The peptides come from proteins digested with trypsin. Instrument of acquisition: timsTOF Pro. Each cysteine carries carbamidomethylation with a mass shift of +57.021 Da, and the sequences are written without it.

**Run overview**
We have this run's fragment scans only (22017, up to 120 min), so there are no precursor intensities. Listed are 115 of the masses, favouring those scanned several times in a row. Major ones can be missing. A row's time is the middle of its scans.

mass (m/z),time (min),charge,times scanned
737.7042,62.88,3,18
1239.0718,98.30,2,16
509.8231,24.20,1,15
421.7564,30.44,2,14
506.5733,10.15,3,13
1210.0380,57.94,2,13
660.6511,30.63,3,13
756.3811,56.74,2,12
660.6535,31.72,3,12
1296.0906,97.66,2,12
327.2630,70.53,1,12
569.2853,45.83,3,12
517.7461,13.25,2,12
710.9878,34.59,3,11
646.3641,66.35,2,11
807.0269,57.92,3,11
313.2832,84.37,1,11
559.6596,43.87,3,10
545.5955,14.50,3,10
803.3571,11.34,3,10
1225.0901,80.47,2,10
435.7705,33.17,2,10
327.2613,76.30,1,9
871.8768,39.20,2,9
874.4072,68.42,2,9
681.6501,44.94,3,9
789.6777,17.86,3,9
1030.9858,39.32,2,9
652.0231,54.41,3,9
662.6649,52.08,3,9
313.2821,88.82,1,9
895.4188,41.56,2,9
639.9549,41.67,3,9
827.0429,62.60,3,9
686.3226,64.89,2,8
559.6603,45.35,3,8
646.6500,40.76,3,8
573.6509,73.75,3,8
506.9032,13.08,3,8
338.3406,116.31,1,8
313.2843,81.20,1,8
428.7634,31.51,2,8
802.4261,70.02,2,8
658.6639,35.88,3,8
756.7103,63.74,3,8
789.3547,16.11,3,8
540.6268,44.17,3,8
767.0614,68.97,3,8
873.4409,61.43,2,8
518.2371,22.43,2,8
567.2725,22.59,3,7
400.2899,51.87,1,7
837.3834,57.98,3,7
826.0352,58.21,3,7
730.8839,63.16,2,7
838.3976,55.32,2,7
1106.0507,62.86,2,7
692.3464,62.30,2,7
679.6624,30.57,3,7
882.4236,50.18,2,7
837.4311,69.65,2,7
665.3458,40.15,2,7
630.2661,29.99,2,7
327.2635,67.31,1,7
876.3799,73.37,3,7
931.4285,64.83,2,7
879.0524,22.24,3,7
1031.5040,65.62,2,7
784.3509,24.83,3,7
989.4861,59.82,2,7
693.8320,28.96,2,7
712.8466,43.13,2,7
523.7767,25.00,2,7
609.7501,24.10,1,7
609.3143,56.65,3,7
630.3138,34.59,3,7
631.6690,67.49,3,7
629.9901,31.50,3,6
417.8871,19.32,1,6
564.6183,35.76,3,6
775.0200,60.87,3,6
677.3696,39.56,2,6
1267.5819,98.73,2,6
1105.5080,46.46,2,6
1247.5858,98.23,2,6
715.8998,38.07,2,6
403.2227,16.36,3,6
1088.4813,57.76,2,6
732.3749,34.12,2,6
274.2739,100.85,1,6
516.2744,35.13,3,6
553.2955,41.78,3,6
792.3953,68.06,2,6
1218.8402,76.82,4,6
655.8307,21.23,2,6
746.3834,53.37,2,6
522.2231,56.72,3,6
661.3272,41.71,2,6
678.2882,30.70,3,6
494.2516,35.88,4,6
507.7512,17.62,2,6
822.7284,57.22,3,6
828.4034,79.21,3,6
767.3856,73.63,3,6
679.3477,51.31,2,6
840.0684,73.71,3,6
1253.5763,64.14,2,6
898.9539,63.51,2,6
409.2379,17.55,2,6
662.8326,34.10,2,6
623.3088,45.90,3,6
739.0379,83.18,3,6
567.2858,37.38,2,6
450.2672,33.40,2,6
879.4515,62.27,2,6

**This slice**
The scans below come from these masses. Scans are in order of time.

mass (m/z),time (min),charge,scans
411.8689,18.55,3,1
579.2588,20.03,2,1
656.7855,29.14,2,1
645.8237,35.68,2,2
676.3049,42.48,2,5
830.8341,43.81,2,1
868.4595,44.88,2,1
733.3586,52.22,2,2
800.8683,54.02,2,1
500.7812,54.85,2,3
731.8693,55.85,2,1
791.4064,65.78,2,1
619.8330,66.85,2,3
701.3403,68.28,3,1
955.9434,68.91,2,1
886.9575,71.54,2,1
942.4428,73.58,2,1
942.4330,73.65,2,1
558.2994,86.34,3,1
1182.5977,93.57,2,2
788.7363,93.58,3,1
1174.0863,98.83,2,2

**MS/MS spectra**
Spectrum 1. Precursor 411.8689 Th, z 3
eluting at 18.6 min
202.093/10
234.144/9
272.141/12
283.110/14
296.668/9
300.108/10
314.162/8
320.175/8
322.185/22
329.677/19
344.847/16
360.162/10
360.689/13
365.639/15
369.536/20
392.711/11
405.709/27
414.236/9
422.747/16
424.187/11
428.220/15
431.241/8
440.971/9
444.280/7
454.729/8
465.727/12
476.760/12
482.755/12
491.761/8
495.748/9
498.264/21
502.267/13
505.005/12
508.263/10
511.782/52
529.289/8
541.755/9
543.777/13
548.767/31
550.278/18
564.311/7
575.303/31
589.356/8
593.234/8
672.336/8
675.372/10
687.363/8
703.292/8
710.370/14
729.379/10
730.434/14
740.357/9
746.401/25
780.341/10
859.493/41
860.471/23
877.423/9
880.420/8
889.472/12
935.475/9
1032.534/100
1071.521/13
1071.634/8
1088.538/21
Fragment matches:
322.185 → y_2 +FR
296.668 → y_4^2+ +NR
405.709 → y_6^2+ +AM[Oxidation]
543.777 → y_8^2+ +YI
424.187 → b_3 +M[Oxidation]YI
575.303 → y_4-NH3
746.401 → y_6-CH4SO
283.110 → a_2
Peptide: M[Oxidation]YIAM[Oxidation]NRFR
Confidence: 30%
Next best: something unlisted [70%]

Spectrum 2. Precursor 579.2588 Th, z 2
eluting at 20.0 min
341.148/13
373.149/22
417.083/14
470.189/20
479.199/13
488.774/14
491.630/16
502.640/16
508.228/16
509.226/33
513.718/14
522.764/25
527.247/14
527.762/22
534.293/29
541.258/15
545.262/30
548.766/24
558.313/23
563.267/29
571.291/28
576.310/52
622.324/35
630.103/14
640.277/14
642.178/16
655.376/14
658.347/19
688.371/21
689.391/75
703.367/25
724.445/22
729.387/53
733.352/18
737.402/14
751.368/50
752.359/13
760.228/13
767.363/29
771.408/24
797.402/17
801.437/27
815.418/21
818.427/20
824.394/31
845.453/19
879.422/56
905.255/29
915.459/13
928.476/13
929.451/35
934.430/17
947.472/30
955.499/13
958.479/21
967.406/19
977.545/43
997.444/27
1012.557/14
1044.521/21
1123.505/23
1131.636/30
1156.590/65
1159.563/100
Fragment matches: -
Peptide: no reliable match

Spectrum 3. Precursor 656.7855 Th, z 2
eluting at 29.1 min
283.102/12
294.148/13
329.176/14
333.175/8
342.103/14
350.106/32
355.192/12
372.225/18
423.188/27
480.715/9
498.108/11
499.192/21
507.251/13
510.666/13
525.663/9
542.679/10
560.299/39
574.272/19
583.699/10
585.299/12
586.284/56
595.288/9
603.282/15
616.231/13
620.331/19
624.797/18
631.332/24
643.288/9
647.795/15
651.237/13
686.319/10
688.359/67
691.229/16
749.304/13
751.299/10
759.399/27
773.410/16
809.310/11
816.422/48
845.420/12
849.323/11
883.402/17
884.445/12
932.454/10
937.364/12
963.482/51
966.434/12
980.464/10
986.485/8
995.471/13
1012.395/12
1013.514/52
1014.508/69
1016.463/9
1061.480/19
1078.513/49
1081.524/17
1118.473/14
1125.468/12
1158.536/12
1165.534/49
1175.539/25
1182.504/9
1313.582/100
Fragment matches:
333.175 → y_3 +EGK
560.299 → y_5 +NI
631.332 → y_6 +A
688.359 → y_7 +G
759.399 → y_8 +A
816.422 → y_9 +G
963.482 → y_10 +F
1078.513 → y_11 +D
1165.534 → y_12 +S
350.106 → b_3 +M[Oxidation]SD
1061.480 → y_11-NH3
574.272 → y_12-H2O^2+
849.323 → b_9-H2O
624.797 → prec-CH4SO^2+
647.795 → prec-H2O^2+
Peptide: M[Oxidation]SDFGAGANIEGK
Confidence: 99%

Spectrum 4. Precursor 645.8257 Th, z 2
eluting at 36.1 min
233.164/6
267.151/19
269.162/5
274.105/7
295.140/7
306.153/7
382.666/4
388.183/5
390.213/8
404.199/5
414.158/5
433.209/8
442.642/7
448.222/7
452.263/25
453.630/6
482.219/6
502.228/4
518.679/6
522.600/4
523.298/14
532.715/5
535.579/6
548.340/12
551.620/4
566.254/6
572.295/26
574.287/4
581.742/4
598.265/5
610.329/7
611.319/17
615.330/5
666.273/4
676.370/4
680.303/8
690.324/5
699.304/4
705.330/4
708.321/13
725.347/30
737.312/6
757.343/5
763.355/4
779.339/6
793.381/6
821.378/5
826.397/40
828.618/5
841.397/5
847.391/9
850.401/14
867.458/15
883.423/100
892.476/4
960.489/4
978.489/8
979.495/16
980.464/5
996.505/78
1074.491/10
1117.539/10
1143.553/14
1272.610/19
Fragment matches:
452.263 → y_4
523.298 → y_5 +A
610.329 → y_6 +S
725.347 → y_7 +D
826.397 → y_8 +T
883.423 → y_9 +G
996.505 → y_10 +L
572.295 → y_11^2+ +F
295.140 → b_2 +FF
708.321 → y_7-NH3
433.209 → y_9-H2O^2+
978.489 → y_10-H2O
979.495 → y_10-NH3
390.213 → b_3-H2O
821.378 → b_8-H2O
267.151 → a_2
306.153 → internal APH
Peptide: FFLGTDSAPHAK
Confidence: 99%

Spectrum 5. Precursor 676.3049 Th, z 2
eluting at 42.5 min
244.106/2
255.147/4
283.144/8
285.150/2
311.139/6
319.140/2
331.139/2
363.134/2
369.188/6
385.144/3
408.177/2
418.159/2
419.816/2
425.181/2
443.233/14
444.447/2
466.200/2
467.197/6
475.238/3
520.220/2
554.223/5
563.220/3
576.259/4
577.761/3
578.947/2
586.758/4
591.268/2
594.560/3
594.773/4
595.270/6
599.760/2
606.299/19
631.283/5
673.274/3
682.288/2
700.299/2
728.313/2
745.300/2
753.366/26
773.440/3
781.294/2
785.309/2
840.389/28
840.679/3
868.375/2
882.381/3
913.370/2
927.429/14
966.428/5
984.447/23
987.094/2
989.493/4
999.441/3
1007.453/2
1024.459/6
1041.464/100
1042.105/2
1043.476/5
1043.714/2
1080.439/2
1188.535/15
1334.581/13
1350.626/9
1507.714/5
Fragment matches: -
Peptide: none found

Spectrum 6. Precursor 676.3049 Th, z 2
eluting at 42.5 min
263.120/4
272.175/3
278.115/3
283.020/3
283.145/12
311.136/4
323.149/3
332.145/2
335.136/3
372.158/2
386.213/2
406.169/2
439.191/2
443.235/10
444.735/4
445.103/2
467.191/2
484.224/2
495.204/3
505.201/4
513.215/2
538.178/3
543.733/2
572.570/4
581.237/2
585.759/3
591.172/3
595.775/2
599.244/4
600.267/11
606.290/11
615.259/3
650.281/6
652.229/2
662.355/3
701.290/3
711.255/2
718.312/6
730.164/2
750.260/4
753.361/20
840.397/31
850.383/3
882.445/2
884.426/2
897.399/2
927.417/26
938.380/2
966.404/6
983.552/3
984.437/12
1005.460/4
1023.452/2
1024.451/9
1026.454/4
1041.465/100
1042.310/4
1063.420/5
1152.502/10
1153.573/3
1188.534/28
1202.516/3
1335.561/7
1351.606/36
Fragment matches: -
Peptide: none found

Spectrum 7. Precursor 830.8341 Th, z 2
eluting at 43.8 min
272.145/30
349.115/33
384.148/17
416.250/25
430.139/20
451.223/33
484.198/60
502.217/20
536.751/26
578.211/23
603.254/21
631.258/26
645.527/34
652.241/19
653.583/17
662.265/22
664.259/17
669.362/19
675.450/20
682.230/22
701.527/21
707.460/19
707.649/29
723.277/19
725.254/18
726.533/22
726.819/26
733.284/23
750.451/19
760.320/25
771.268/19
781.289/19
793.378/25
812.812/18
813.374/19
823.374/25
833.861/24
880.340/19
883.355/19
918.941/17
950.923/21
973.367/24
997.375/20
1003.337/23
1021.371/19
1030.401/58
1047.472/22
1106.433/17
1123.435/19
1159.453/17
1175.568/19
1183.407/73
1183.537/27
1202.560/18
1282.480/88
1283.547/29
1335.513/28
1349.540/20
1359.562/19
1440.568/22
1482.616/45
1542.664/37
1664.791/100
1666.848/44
Fragment matches:
813.374 → y_8
1030.401 → y_10 +GC
1159.453 → y_11 +E
1359.562 → y_13 +TV
502.217 → b_5
631.258 → b_6 +E
1183.407 → b_11
1282.480 → b_12 +V
1440.568 → b_14 +AS
484.198 → b_5-H2O
1335.513 → b_13-H2O
Peptide: DDATVEGCDGYVASTT
Confidence: 85%
Next best: something unlisted [15%]

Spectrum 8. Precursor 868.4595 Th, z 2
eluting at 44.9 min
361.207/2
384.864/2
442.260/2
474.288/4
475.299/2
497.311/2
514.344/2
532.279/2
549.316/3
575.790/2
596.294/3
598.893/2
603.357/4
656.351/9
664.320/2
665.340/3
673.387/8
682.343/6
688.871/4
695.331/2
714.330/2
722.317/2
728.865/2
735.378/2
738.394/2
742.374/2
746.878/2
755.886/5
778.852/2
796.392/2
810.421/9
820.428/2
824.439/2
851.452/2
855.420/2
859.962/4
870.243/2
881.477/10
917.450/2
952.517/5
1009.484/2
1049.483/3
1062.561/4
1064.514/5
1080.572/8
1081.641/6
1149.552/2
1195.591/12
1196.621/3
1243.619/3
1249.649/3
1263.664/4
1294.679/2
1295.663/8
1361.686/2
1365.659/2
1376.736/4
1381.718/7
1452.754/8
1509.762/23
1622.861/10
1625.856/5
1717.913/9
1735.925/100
Fragment matches:
361.207 → y_3 +VDK
474.288 → y_4 +L
673.387 → y_6 +AQ
881.477 → y_8 +AH
952.517 → y_9 +A
1080.572 → y_10 +Q
1195.591 → y_11 +D
1294.679 → y_12 +V
1381.718 → y_13 +S
1452.754 → y_14 +A
1509.762 → y_15 +G
1622.861 → y_16 +L
442.260 → b_5
656.351 → b_7 +VD
532.279 → b_11^2+
1062.561 → y_10-H2O
682.343 → y_13-H2O^2+
746.878 → y_15-NH3^2+
859.962 → prec-NH3^2+
1735.925 → prec
Peptide: ILGASVDQAAHAQLVDK
Confidence: 99%

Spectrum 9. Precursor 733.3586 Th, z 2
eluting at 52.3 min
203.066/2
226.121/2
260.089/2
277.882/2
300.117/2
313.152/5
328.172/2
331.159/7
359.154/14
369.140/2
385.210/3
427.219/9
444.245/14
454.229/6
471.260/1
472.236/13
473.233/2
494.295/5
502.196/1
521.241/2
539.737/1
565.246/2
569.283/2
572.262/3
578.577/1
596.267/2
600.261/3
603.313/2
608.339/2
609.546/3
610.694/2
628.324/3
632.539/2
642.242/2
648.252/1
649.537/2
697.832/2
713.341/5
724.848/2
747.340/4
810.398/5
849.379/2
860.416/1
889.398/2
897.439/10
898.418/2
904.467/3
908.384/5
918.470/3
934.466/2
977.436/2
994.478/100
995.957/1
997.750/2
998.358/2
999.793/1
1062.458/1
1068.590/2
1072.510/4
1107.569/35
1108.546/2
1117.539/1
Fragment matches: -
Peptide: unassigned

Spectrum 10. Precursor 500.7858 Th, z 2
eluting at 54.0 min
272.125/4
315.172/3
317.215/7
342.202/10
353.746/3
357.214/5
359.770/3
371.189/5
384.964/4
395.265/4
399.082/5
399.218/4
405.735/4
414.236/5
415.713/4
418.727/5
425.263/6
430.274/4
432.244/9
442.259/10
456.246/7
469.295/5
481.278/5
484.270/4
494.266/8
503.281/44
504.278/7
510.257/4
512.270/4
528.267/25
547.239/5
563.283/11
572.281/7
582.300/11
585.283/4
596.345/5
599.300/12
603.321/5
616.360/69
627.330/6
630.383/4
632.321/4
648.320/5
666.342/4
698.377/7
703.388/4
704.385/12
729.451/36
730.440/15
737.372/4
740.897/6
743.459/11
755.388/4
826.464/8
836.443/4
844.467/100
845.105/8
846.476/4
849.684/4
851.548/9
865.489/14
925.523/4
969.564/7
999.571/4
Fragment matches:
317.215 → y_3 +AVK
432.244 → y_4 +D
503.281 → y_5 +A
616.360 → y_6 +L
729.451 → y_7 +L
844.467 → y_8 +N[Deamidated]
272.125 → b_3 +GVN[Deamidated]
755.388 → b_8
414.236 → y_4-H2O
826.464 → y_8-H2O
925.523 → y_9-H2O
666.342 → b_7-H2O
737.372 → b_8-H2O
836.443 → b_9-H2O
342.202 → internal N[Deamidated]LL
371.189 → internal LADA
Peptide: GVN[Deamidated]LLADAVK
Confidence: 50%
Next best: GVN[Deamidated]ILADAVK [50%]

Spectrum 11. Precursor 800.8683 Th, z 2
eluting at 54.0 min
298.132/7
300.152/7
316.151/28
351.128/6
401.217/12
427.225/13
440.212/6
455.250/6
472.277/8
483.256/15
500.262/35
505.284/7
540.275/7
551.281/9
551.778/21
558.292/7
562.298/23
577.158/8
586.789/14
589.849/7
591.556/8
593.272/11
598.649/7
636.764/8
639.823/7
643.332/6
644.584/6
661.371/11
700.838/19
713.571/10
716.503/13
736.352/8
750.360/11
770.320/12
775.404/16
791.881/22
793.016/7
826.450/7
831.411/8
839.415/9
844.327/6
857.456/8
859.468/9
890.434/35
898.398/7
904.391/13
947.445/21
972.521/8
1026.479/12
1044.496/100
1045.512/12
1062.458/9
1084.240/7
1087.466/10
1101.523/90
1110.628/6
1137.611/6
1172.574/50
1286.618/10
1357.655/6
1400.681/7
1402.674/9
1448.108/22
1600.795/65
Fragment matches: -
Peptide: no reliable match

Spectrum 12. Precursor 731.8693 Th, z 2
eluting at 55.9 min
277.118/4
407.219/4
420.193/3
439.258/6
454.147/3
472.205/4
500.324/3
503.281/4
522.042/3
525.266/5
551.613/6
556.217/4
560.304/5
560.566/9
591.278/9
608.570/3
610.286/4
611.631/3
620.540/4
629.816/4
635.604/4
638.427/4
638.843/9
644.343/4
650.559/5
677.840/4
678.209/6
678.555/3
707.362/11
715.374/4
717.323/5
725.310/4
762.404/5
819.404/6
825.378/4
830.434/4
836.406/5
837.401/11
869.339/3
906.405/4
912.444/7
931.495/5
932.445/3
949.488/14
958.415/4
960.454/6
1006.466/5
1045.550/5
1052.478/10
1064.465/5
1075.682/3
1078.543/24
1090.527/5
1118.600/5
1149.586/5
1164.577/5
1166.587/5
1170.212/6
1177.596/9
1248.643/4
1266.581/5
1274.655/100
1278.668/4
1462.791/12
Fragment matches:
503.281 → y_4
560.304 → y_5 +G
707.362 → y_6 +F
836.406 → y_7 +E
949.488 → y_8 +L
1078.543 → y_9 +E
1177.596 → y_10 +V
1274.655 → y_11 +P
960.454 → b_9
931.495 → y_8-H2O
932.445 → y_8-NH3
277.118 → internal EF
Peptide: STPVELEFGQVEK
Confidence: 99%

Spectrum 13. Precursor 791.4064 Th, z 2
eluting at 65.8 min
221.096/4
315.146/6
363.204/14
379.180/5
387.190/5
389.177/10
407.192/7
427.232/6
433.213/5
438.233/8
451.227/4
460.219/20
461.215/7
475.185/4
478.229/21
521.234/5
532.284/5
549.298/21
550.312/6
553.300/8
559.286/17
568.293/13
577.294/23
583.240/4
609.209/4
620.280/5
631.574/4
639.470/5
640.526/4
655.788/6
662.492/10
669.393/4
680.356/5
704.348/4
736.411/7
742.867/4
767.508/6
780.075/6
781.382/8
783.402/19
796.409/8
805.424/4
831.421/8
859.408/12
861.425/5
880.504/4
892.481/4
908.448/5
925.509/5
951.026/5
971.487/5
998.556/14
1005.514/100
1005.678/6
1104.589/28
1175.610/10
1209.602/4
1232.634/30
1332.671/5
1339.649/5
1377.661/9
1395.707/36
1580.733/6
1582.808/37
Fragment matches:
438.233 → y_3 +YQK
680.356 → y_5 +EL
1005.514 → y_8 +PID
1104.589 → y_9 +V
1175.610 → y_10 +A
1232.634 → y_11 +G
1395.707 → y_12 +Y
407.192 → b_4
478.229 → b_5 +A
577.294 → b_6 +V
389.177 → b_4-H2O
460.219 → b_5-H2O
559.286 → b_6-H2O
549.298 → a_6
568.293 → internal PIDEL
Peptide: SVYGAVPIDELYQK
Confidence: 99%

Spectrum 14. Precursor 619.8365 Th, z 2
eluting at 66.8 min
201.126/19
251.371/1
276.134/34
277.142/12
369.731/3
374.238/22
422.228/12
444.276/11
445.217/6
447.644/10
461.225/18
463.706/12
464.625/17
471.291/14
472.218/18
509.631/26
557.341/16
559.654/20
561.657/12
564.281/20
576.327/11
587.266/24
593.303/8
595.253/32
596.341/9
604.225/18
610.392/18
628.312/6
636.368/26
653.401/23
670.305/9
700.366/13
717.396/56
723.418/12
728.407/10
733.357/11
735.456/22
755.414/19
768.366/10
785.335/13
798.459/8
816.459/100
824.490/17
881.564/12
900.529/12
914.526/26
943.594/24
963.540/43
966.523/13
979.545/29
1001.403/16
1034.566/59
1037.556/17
Fragment matches:
374.238 → y_3 +NLK
471.291 → y_4 +P
717.396 → y_6 +VM[Oxidation]
816.459 → y_7 +V
963.540 → y_8 +F
1034.566 → y_9 +A
276.134 → b_3 +GFA
768.366 → b_7
700.366 → y_6-NH3
472.218 → internal M[Oxidation]PNL
Peptide: GFAFVVM[Oxidation]PNLK
Confidence: 99%

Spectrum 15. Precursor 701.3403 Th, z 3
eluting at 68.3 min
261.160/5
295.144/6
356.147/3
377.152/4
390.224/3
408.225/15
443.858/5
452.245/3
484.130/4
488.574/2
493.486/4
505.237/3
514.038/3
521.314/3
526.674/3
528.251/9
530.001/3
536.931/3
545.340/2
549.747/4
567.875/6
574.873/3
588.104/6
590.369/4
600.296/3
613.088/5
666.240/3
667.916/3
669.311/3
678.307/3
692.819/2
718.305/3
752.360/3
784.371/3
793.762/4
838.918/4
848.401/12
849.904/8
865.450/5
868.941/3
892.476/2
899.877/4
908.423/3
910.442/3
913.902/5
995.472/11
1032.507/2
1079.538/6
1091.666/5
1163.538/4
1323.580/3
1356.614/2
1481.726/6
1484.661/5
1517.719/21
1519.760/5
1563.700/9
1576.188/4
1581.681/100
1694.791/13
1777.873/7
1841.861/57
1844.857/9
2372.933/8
Fragment matches:
545.340 → y_4
1079.538 → y_9
678.307 → y_11^2+ +EM[Oxidation]
1484.661 → y_12 +E
1694.791 → y_14 +LP
1841.861 → y_15 +F
261.160 → b_2 +LF
408.225 → b_3 +F
521.314 → b_4 +L
669.311 → y_11-H2O^2+
1517.719 → y_13-CH4SO
1563.700 → y_13-H2O
1777.873 → y_15-CH4SO
Peptide: LFFLPEEM[Oxidation]GQYGELREK
Confidence: 90%

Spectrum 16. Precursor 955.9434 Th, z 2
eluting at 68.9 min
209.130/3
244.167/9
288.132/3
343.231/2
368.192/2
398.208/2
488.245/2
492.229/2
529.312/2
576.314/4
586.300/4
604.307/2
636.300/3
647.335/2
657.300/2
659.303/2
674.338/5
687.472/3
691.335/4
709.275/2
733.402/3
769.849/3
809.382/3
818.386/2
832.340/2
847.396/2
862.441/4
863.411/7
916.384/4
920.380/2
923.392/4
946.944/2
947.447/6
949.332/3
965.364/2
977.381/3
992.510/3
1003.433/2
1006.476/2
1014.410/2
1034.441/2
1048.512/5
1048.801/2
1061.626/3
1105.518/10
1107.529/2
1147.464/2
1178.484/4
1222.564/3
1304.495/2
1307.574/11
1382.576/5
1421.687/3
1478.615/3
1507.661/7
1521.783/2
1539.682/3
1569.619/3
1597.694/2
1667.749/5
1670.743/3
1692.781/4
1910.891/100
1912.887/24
Fragment matches:
244.167 → y_2 +PK
343.231 → y_3 +V
529.312 → y_4 +W
733.402 → y_6 +GF
862.441 → y_7 +E
1048.512 → y_9 +GE
1105.518 → y_10 +G
1307.574 → y_12 +SD
818.386 → y_15^2+ +QSL
1692.781 → y_16 +G
604.307 → b_6
691.335 → b_7 +S
1178.484 → b_12
1382.576 → b_14 +GF
1667.749 → b_16 +WV
809.382 → y_15-H2O^2+
586.300 → b_6-H2O
576.314 → a_6
946.944 → prec-H2O^2+
947.447 → prec-NH3^2+
1910.891 → prec
Peptide: FAGQSLSDGGEEGFWVPK
Confidence: 99%

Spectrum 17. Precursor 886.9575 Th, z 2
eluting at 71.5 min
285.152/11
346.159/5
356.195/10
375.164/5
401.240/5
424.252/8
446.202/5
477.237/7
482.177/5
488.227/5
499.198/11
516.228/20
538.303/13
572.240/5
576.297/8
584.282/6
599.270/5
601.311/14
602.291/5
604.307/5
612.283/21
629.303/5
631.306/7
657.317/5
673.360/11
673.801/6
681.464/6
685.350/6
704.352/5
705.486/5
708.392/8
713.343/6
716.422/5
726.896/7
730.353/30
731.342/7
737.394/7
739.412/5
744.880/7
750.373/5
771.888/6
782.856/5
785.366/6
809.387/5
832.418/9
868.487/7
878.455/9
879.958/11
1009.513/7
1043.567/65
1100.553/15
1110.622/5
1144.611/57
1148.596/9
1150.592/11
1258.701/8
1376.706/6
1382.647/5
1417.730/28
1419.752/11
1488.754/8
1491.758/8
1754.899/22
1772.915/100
Fragment matches:
477.237 → y_4
576.297 → y_5 +V
1043.567 → y_10
1144.611 → y_11 +T
1417.730 → y_13 +CI
1488.754 → y_14 +A
744.880 → y_14^2+
285.152 → b_3 +NGL
356.195 → b_4 +A
516.228 → b_5 +C
629.303 → b_6 +I
730.353 → b_7 +T
499.198 → b_5-NH3
612.283 → b_6-NH3
809.387 → b_8-H2O
1009.513 → b_10-H2O
488.227 → a_5
601.311 → a_6
878.455 → prec-NH3^2+
1772.915 → prec
446.202 → internal ACIT
Peptide: NGLACITPLSAVVTNDK
Confidence: 90%

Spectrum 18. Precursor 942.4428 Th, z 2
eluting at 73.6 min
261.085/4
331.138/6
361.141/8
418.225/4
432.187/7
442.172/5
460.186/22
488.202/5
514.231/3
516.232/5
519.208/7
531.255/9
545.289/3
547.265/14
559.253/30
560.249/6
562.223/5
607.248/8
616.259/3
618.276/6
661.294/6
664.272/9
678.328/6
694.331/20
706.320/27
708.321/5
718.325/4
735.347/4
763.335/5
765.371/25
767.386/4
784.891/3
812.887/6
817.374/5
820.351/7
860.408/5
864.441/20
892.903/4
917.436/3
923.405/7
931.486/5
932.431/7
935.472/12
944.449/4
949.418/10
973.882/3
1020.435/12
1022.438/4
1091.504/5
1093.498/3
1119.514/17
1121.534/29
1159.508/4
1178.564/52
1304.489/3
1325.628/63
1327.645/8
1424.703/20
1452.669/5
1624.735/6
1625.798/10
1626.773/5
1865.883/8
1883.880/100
Fragment matches:
547.265 → y_5
694.331 → y_6 +F
765.371 → y_7 +A
864.441 → y_8 +V
935.472 → y_9 +A
1121.534 → y_11 +GE
1178.564 → y_12 +G
1325.628 → y_13 +F
1424.703 → y_14 +V
812.887 → y_16^2+ +AE
892.903 → y_17^2+ +C
331.138 → b_3 +VCA
460.186 → b_4 +E
559.253 → b_5 +V
706.320 → b_6 +F
763.335 → b_7 +G
820.351 → b_8 +G
949.418 → b_9 +E
1020.435 → b_10 +A
1119.514 → b_11 +V
1452.669 → b_14 +AFD
442.172 → b_4-H2O
432.187 → a_4
531.255 → a_5
735.347 → a_7
1091.504 → a_11
1883.880 → prec
Peptide: VCAEVFGGEAVAFDGIDK
Confidence: 99%

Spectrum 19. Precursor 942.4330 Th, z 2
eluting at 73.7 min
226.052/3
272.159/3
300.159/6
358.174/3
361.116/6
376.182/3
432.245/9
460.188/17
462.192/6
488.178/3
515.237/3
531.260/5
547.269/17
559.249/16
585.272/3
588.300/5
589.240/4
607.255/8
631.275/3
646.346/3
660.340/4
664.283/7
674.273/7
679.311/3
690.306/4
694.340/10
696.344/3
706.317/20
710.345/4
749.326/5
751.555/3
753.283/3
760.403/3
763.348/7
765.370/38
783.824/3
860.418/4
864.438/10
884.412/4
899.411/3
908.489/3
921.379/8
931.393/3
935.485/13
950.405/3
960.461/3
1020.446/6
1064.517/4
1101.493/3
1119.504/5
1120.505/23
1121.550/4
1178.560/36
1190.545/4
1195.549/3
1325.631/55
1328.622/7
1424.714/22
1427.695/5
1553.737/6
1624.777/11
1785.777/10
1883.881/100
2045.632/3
Same precursor as scan 18 and at about the same time. Shared peaks include scan 18's y_6, y_7, y_8, y_9, y_11, y_12, y_13 and y_14.
Fragment matches:
432.245 → y_4
547.269 → y_5 +D
694.340 → y_6 +F
765.370 → y_7 +A
864.438 → y_8 +V
935.485 → y_9 +A
1064.517 → y_10 +E
1121.550 → y_11 +G
1178.560 → y_12 +G
1325.631 → y_13 +F
1424.714 → y_14 +V
1553.737 → y_15 +E
1624.777 → y_16 +A
460.188 → b_4
559.249 → b_5 +V
706.317 → b_6 +F
763.348 → b_7 +G
1020.446 → b_10 +GEA
1119.504 → b_11 +V
1190.545 → b_12 +A
884.412 → y_17-NH3^2+
931.393 → b_9-H2O
1101.493 → b_11-H2O
531.260 → a_5
1883.881 → prec
358.174 → internal EVF-H2O
361.116 → internal CAE
376.182 → internal EVF
Peptide: VCAEVFGGEAVAFDGIDK
Confidence: 99%

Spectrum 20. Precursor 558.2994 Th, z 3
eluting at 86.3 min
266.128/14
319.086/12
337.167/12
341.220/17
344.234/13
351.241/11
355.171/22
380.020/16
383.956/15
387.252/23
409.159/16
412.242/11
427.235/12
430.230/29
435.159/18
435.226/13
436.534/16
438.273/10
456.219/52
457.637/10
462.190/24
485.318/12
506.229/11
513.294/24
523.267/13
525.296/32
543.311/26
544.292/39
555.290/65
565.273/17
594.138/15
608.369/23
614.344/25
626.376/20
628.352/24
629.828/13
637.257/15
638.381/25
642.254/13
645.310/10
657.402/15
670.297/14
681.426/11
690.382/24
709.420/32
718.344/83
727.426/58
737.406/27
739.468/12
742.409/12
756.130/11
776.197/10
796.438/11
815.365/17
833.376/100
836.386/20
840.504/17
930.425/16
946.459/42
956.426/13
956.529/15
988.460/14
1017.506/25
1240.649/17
Fragment matches:
355.171 → y_3 +AHQ
456.219 → y_4 +T
555.290 → y_5 +V
718.344 → y_6 +Y
833.376 → y_7 +D
946.459 → y_8 +I
1017.506 → y_9 +A
629.828 → y_11^2+ +QL
543.311 → b_5
727.426 → b_7 +LA
840.504 → b_8 +I
815.365 → y_7-H2O
1240.649 → y_11-H2O
525.296 → b_5-H2O
638.381 → b_6-H2O
709.420 → b_7-H2O
430.230 → internal TTVQ
Peptide: ITTVQLAIDYVTAHQ
Confidence: 99%

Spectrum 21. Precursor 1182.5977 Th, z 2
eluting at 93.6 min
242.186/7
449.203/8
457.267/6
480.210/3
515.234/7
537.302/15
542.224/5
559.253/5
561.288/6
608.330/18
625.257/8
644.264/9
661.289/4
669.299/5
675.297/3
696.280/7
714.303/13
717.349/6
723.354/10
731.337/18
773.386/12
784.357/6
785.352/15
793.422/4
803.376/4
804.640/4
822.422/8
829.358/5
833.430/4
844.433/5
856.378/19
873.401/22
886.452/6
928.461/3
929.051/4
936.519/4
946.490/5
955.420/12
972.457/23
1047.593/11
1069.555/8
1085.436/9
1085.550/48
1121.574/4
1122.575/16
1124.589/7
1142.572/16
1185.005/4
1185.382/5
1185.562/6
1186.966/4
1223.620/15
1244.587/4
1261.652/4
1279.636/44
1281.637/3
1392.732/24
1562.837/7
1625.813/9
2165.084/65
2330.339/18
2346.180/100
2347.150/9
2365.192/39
Fragment matches:
537.302 → y_4
608.330 → y_5 +A
723.354 → y_6 +D
822.422 → y_7 +V
1121.574 → y_10 +GEI
1279.636 → y_12 +GT
1392.732 → y_13 +L
1562.837 → y_15 +AV
2165.084 → y_21
559.253 → b_5
731.337 → b_7 +TA
873.401 → b_9 +AA
972.457 → b_10 +V
1085.550 → b_11 +L
1142.572 → b_12 +G
242.186 → y_2-H2O
1261.652 → y_12-H2O
844.433 → y_17-NH3^2+
542.224 → b_5-NH3
714.303 → b_7-NH3
784.357 → b_8-H2O
785.352 → b_8-NH3
856.378 → b_9-NH3
1124.589 → b_12-H2O
Peptide: QAPDFTAAAVLGTGEIVDAYNLK
Confidence: 99%

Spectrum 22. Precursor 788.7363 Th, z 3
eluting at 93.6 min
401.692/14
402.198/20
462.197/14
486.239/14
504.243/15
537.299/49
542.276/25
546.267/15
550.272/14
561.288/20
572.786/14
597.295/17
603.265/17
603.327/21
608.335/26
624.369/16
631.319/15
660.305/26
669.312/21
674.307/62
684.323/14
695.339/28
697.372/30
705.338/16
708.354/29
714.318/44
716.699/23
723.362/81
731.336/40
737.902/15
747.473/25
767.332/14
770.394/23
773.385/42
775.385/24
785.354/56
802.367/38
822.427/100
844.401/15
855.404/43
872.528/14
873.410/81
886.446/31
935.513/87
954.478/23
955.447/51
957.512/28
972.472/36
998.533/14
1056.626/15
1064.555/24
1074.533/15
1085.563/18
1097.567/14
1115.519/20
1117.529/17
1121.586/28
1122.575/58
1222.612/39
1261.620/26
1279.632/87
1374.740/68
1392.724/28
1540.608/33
Same neutral mass as scan 21, at another charge and at about the same time. Recurring here: scan 21's b_11, y_4, y_5, y_6, y_7, y_10, y_12 and y_13.
Fragment matches:
537.299 → y_4
608.335 → y_5 +A
723.362 → y_6 +D
822.427 → y_7 +V
935.513 → y_8 +I
1064.555 → y_9 +E
1121.586 → y_10 +G
561.288 → y_10^2+
1222.612 → y_11 +T
1279.632 → y_12 +G
1392.724 → y_13 +L
660.305 → b_6
731.336 → b_7 +A
802.367 → b_8 +A
873.410 → b_9 +A
972.472 → b_10 +V
1085.563 → b_11 +L
705.338 → y_6-H2O
1261.620 → y_12-H2O
631.319 → y_12-H2O^2+
1374.740 → y_13-H2O
737.902 → y_14-NH3^2+
1074.533 → y_21-NH3^2+
714.318 → b_7-NH3
785.354 → b_8-NH3
855.404 → b_9-H2O
954.478 → b_10-H2O
955.447 → b_10-NH3
Peptide: QAPDFTAAAVLGTGEIVDAYNLK
Confidence: 99%

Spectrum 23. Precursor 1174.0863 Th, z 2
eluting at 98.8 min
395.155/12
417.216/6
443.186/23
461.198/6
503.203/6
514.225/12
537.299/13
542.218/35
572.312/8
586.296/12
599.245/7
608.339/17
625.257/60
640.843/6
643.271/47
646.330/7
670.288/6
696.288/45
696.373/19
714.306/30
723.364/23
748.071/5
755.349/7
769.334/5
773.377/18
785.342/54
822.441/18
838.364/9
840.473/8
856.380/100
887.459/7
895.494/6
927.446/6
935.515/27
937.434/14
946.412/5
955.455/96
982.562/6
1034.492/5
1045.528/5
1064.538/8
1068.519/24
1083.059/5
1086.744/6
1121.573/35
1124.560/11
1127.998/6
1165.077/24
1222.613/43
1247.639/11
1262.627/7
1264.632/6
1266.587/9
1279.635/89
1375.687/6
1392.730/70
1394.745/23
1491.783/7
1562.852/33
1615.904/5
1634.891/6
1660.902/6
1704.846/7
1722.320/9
Compared with scan 21, this peptide measures about 17.02 Da lighter. Recurring here: that scan's y_4, y_5, y_6, y_7, y_10, y_12, y_13 and y_15. Shifted by that mass: scan 21's b_5 to 542.218, b_7 to 714.306, b_9 to 856.380, b_10 to 955.455, b_11 to 1068.519.
Fragment matches:
537.299 → y_4
608.339 → y_5 +A
723.364 → y_6 +D
822.441 → y_7 +V
935.515 → y_8 +I
1121.573 → y_10 +GE
1222.613 → y_11 +T
1279.635 → y_12 +G
1392.730 → y_13 +L
1491.783 → y_14 +V
1562.852 → y_15 +A
1083.059 → y_21^2+
395.155 → b_4
542.218 → b_5 +F
643.271 → b_6 +T
714.306 → b_7 +A
785.342 → b_8 +A
856.380 → b_9 +A
955.455 → b_10 +V
1068.519 → b_11 +L
1262.627 → y_12-NH3
1375.687 → y_13-NH3
625.257 → b_6-H2O
696.288 → b_7-H2O
838.364 → b_9-H2O
937.434 → b_10-H2O
1266.587 → b_14-NH3
514.225 → a_5
1165.077 → prec-H2O^2+
461.198 → internal PDFT
Peptide: [Gln->pyro-Glu]-QAPDFTAAAVLGTGEIVDAYNLK
Confidence: 99%

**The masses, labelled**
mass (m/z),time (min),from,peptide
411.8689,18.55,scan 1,M[Oxidation]YIAM[Oxidation]NRFR (only a guess)
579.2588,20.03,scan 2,not assigned
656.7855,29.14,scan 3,M[Oxidation]SDFGAGANIEGK
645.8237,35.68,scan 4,FFLGTDSAPHAK
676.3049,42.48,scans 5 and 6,not assigned
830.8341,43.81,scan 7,DDATVEGCDGYVASTT
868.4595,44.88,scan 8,ILGASVDQAAHAQLVDK
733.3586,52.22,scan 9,not assigned
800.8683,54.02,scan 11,not assigned
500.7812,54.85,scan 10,GVN[Deamidated]LLADAVK (I or L uncertain)
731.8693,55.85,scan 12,STPVELEFGQVEK
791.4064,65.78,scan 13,SVYGAVPIDELYQK
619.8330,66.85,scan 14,GFAFVVM[Oxidation]PNLK
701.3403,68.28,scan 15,LFFLPEEM[Oxidation]GQYGELREK
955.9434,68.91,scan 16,FAGQSLSDGGEEGFWVPK
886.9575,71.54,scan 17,NGLACITPLSAVVTNDK
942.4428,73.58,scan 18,VCAEVFGGEAVAFDGIDK
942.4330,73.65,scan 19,VCAEVFGGEAVAFDGIDK
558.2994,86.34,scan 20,ITTVQLAIDYVTAHQ
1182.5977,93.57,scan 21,QAPDFTAAAVLGTGEIVDAYNLK
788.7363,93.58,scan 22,QAPDFTAAAVLGTGEIVDAYNLK
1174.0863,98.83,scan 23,[Gln->pyro-Glu]-QAPDFTAAAVLGTGEIVDAYNLK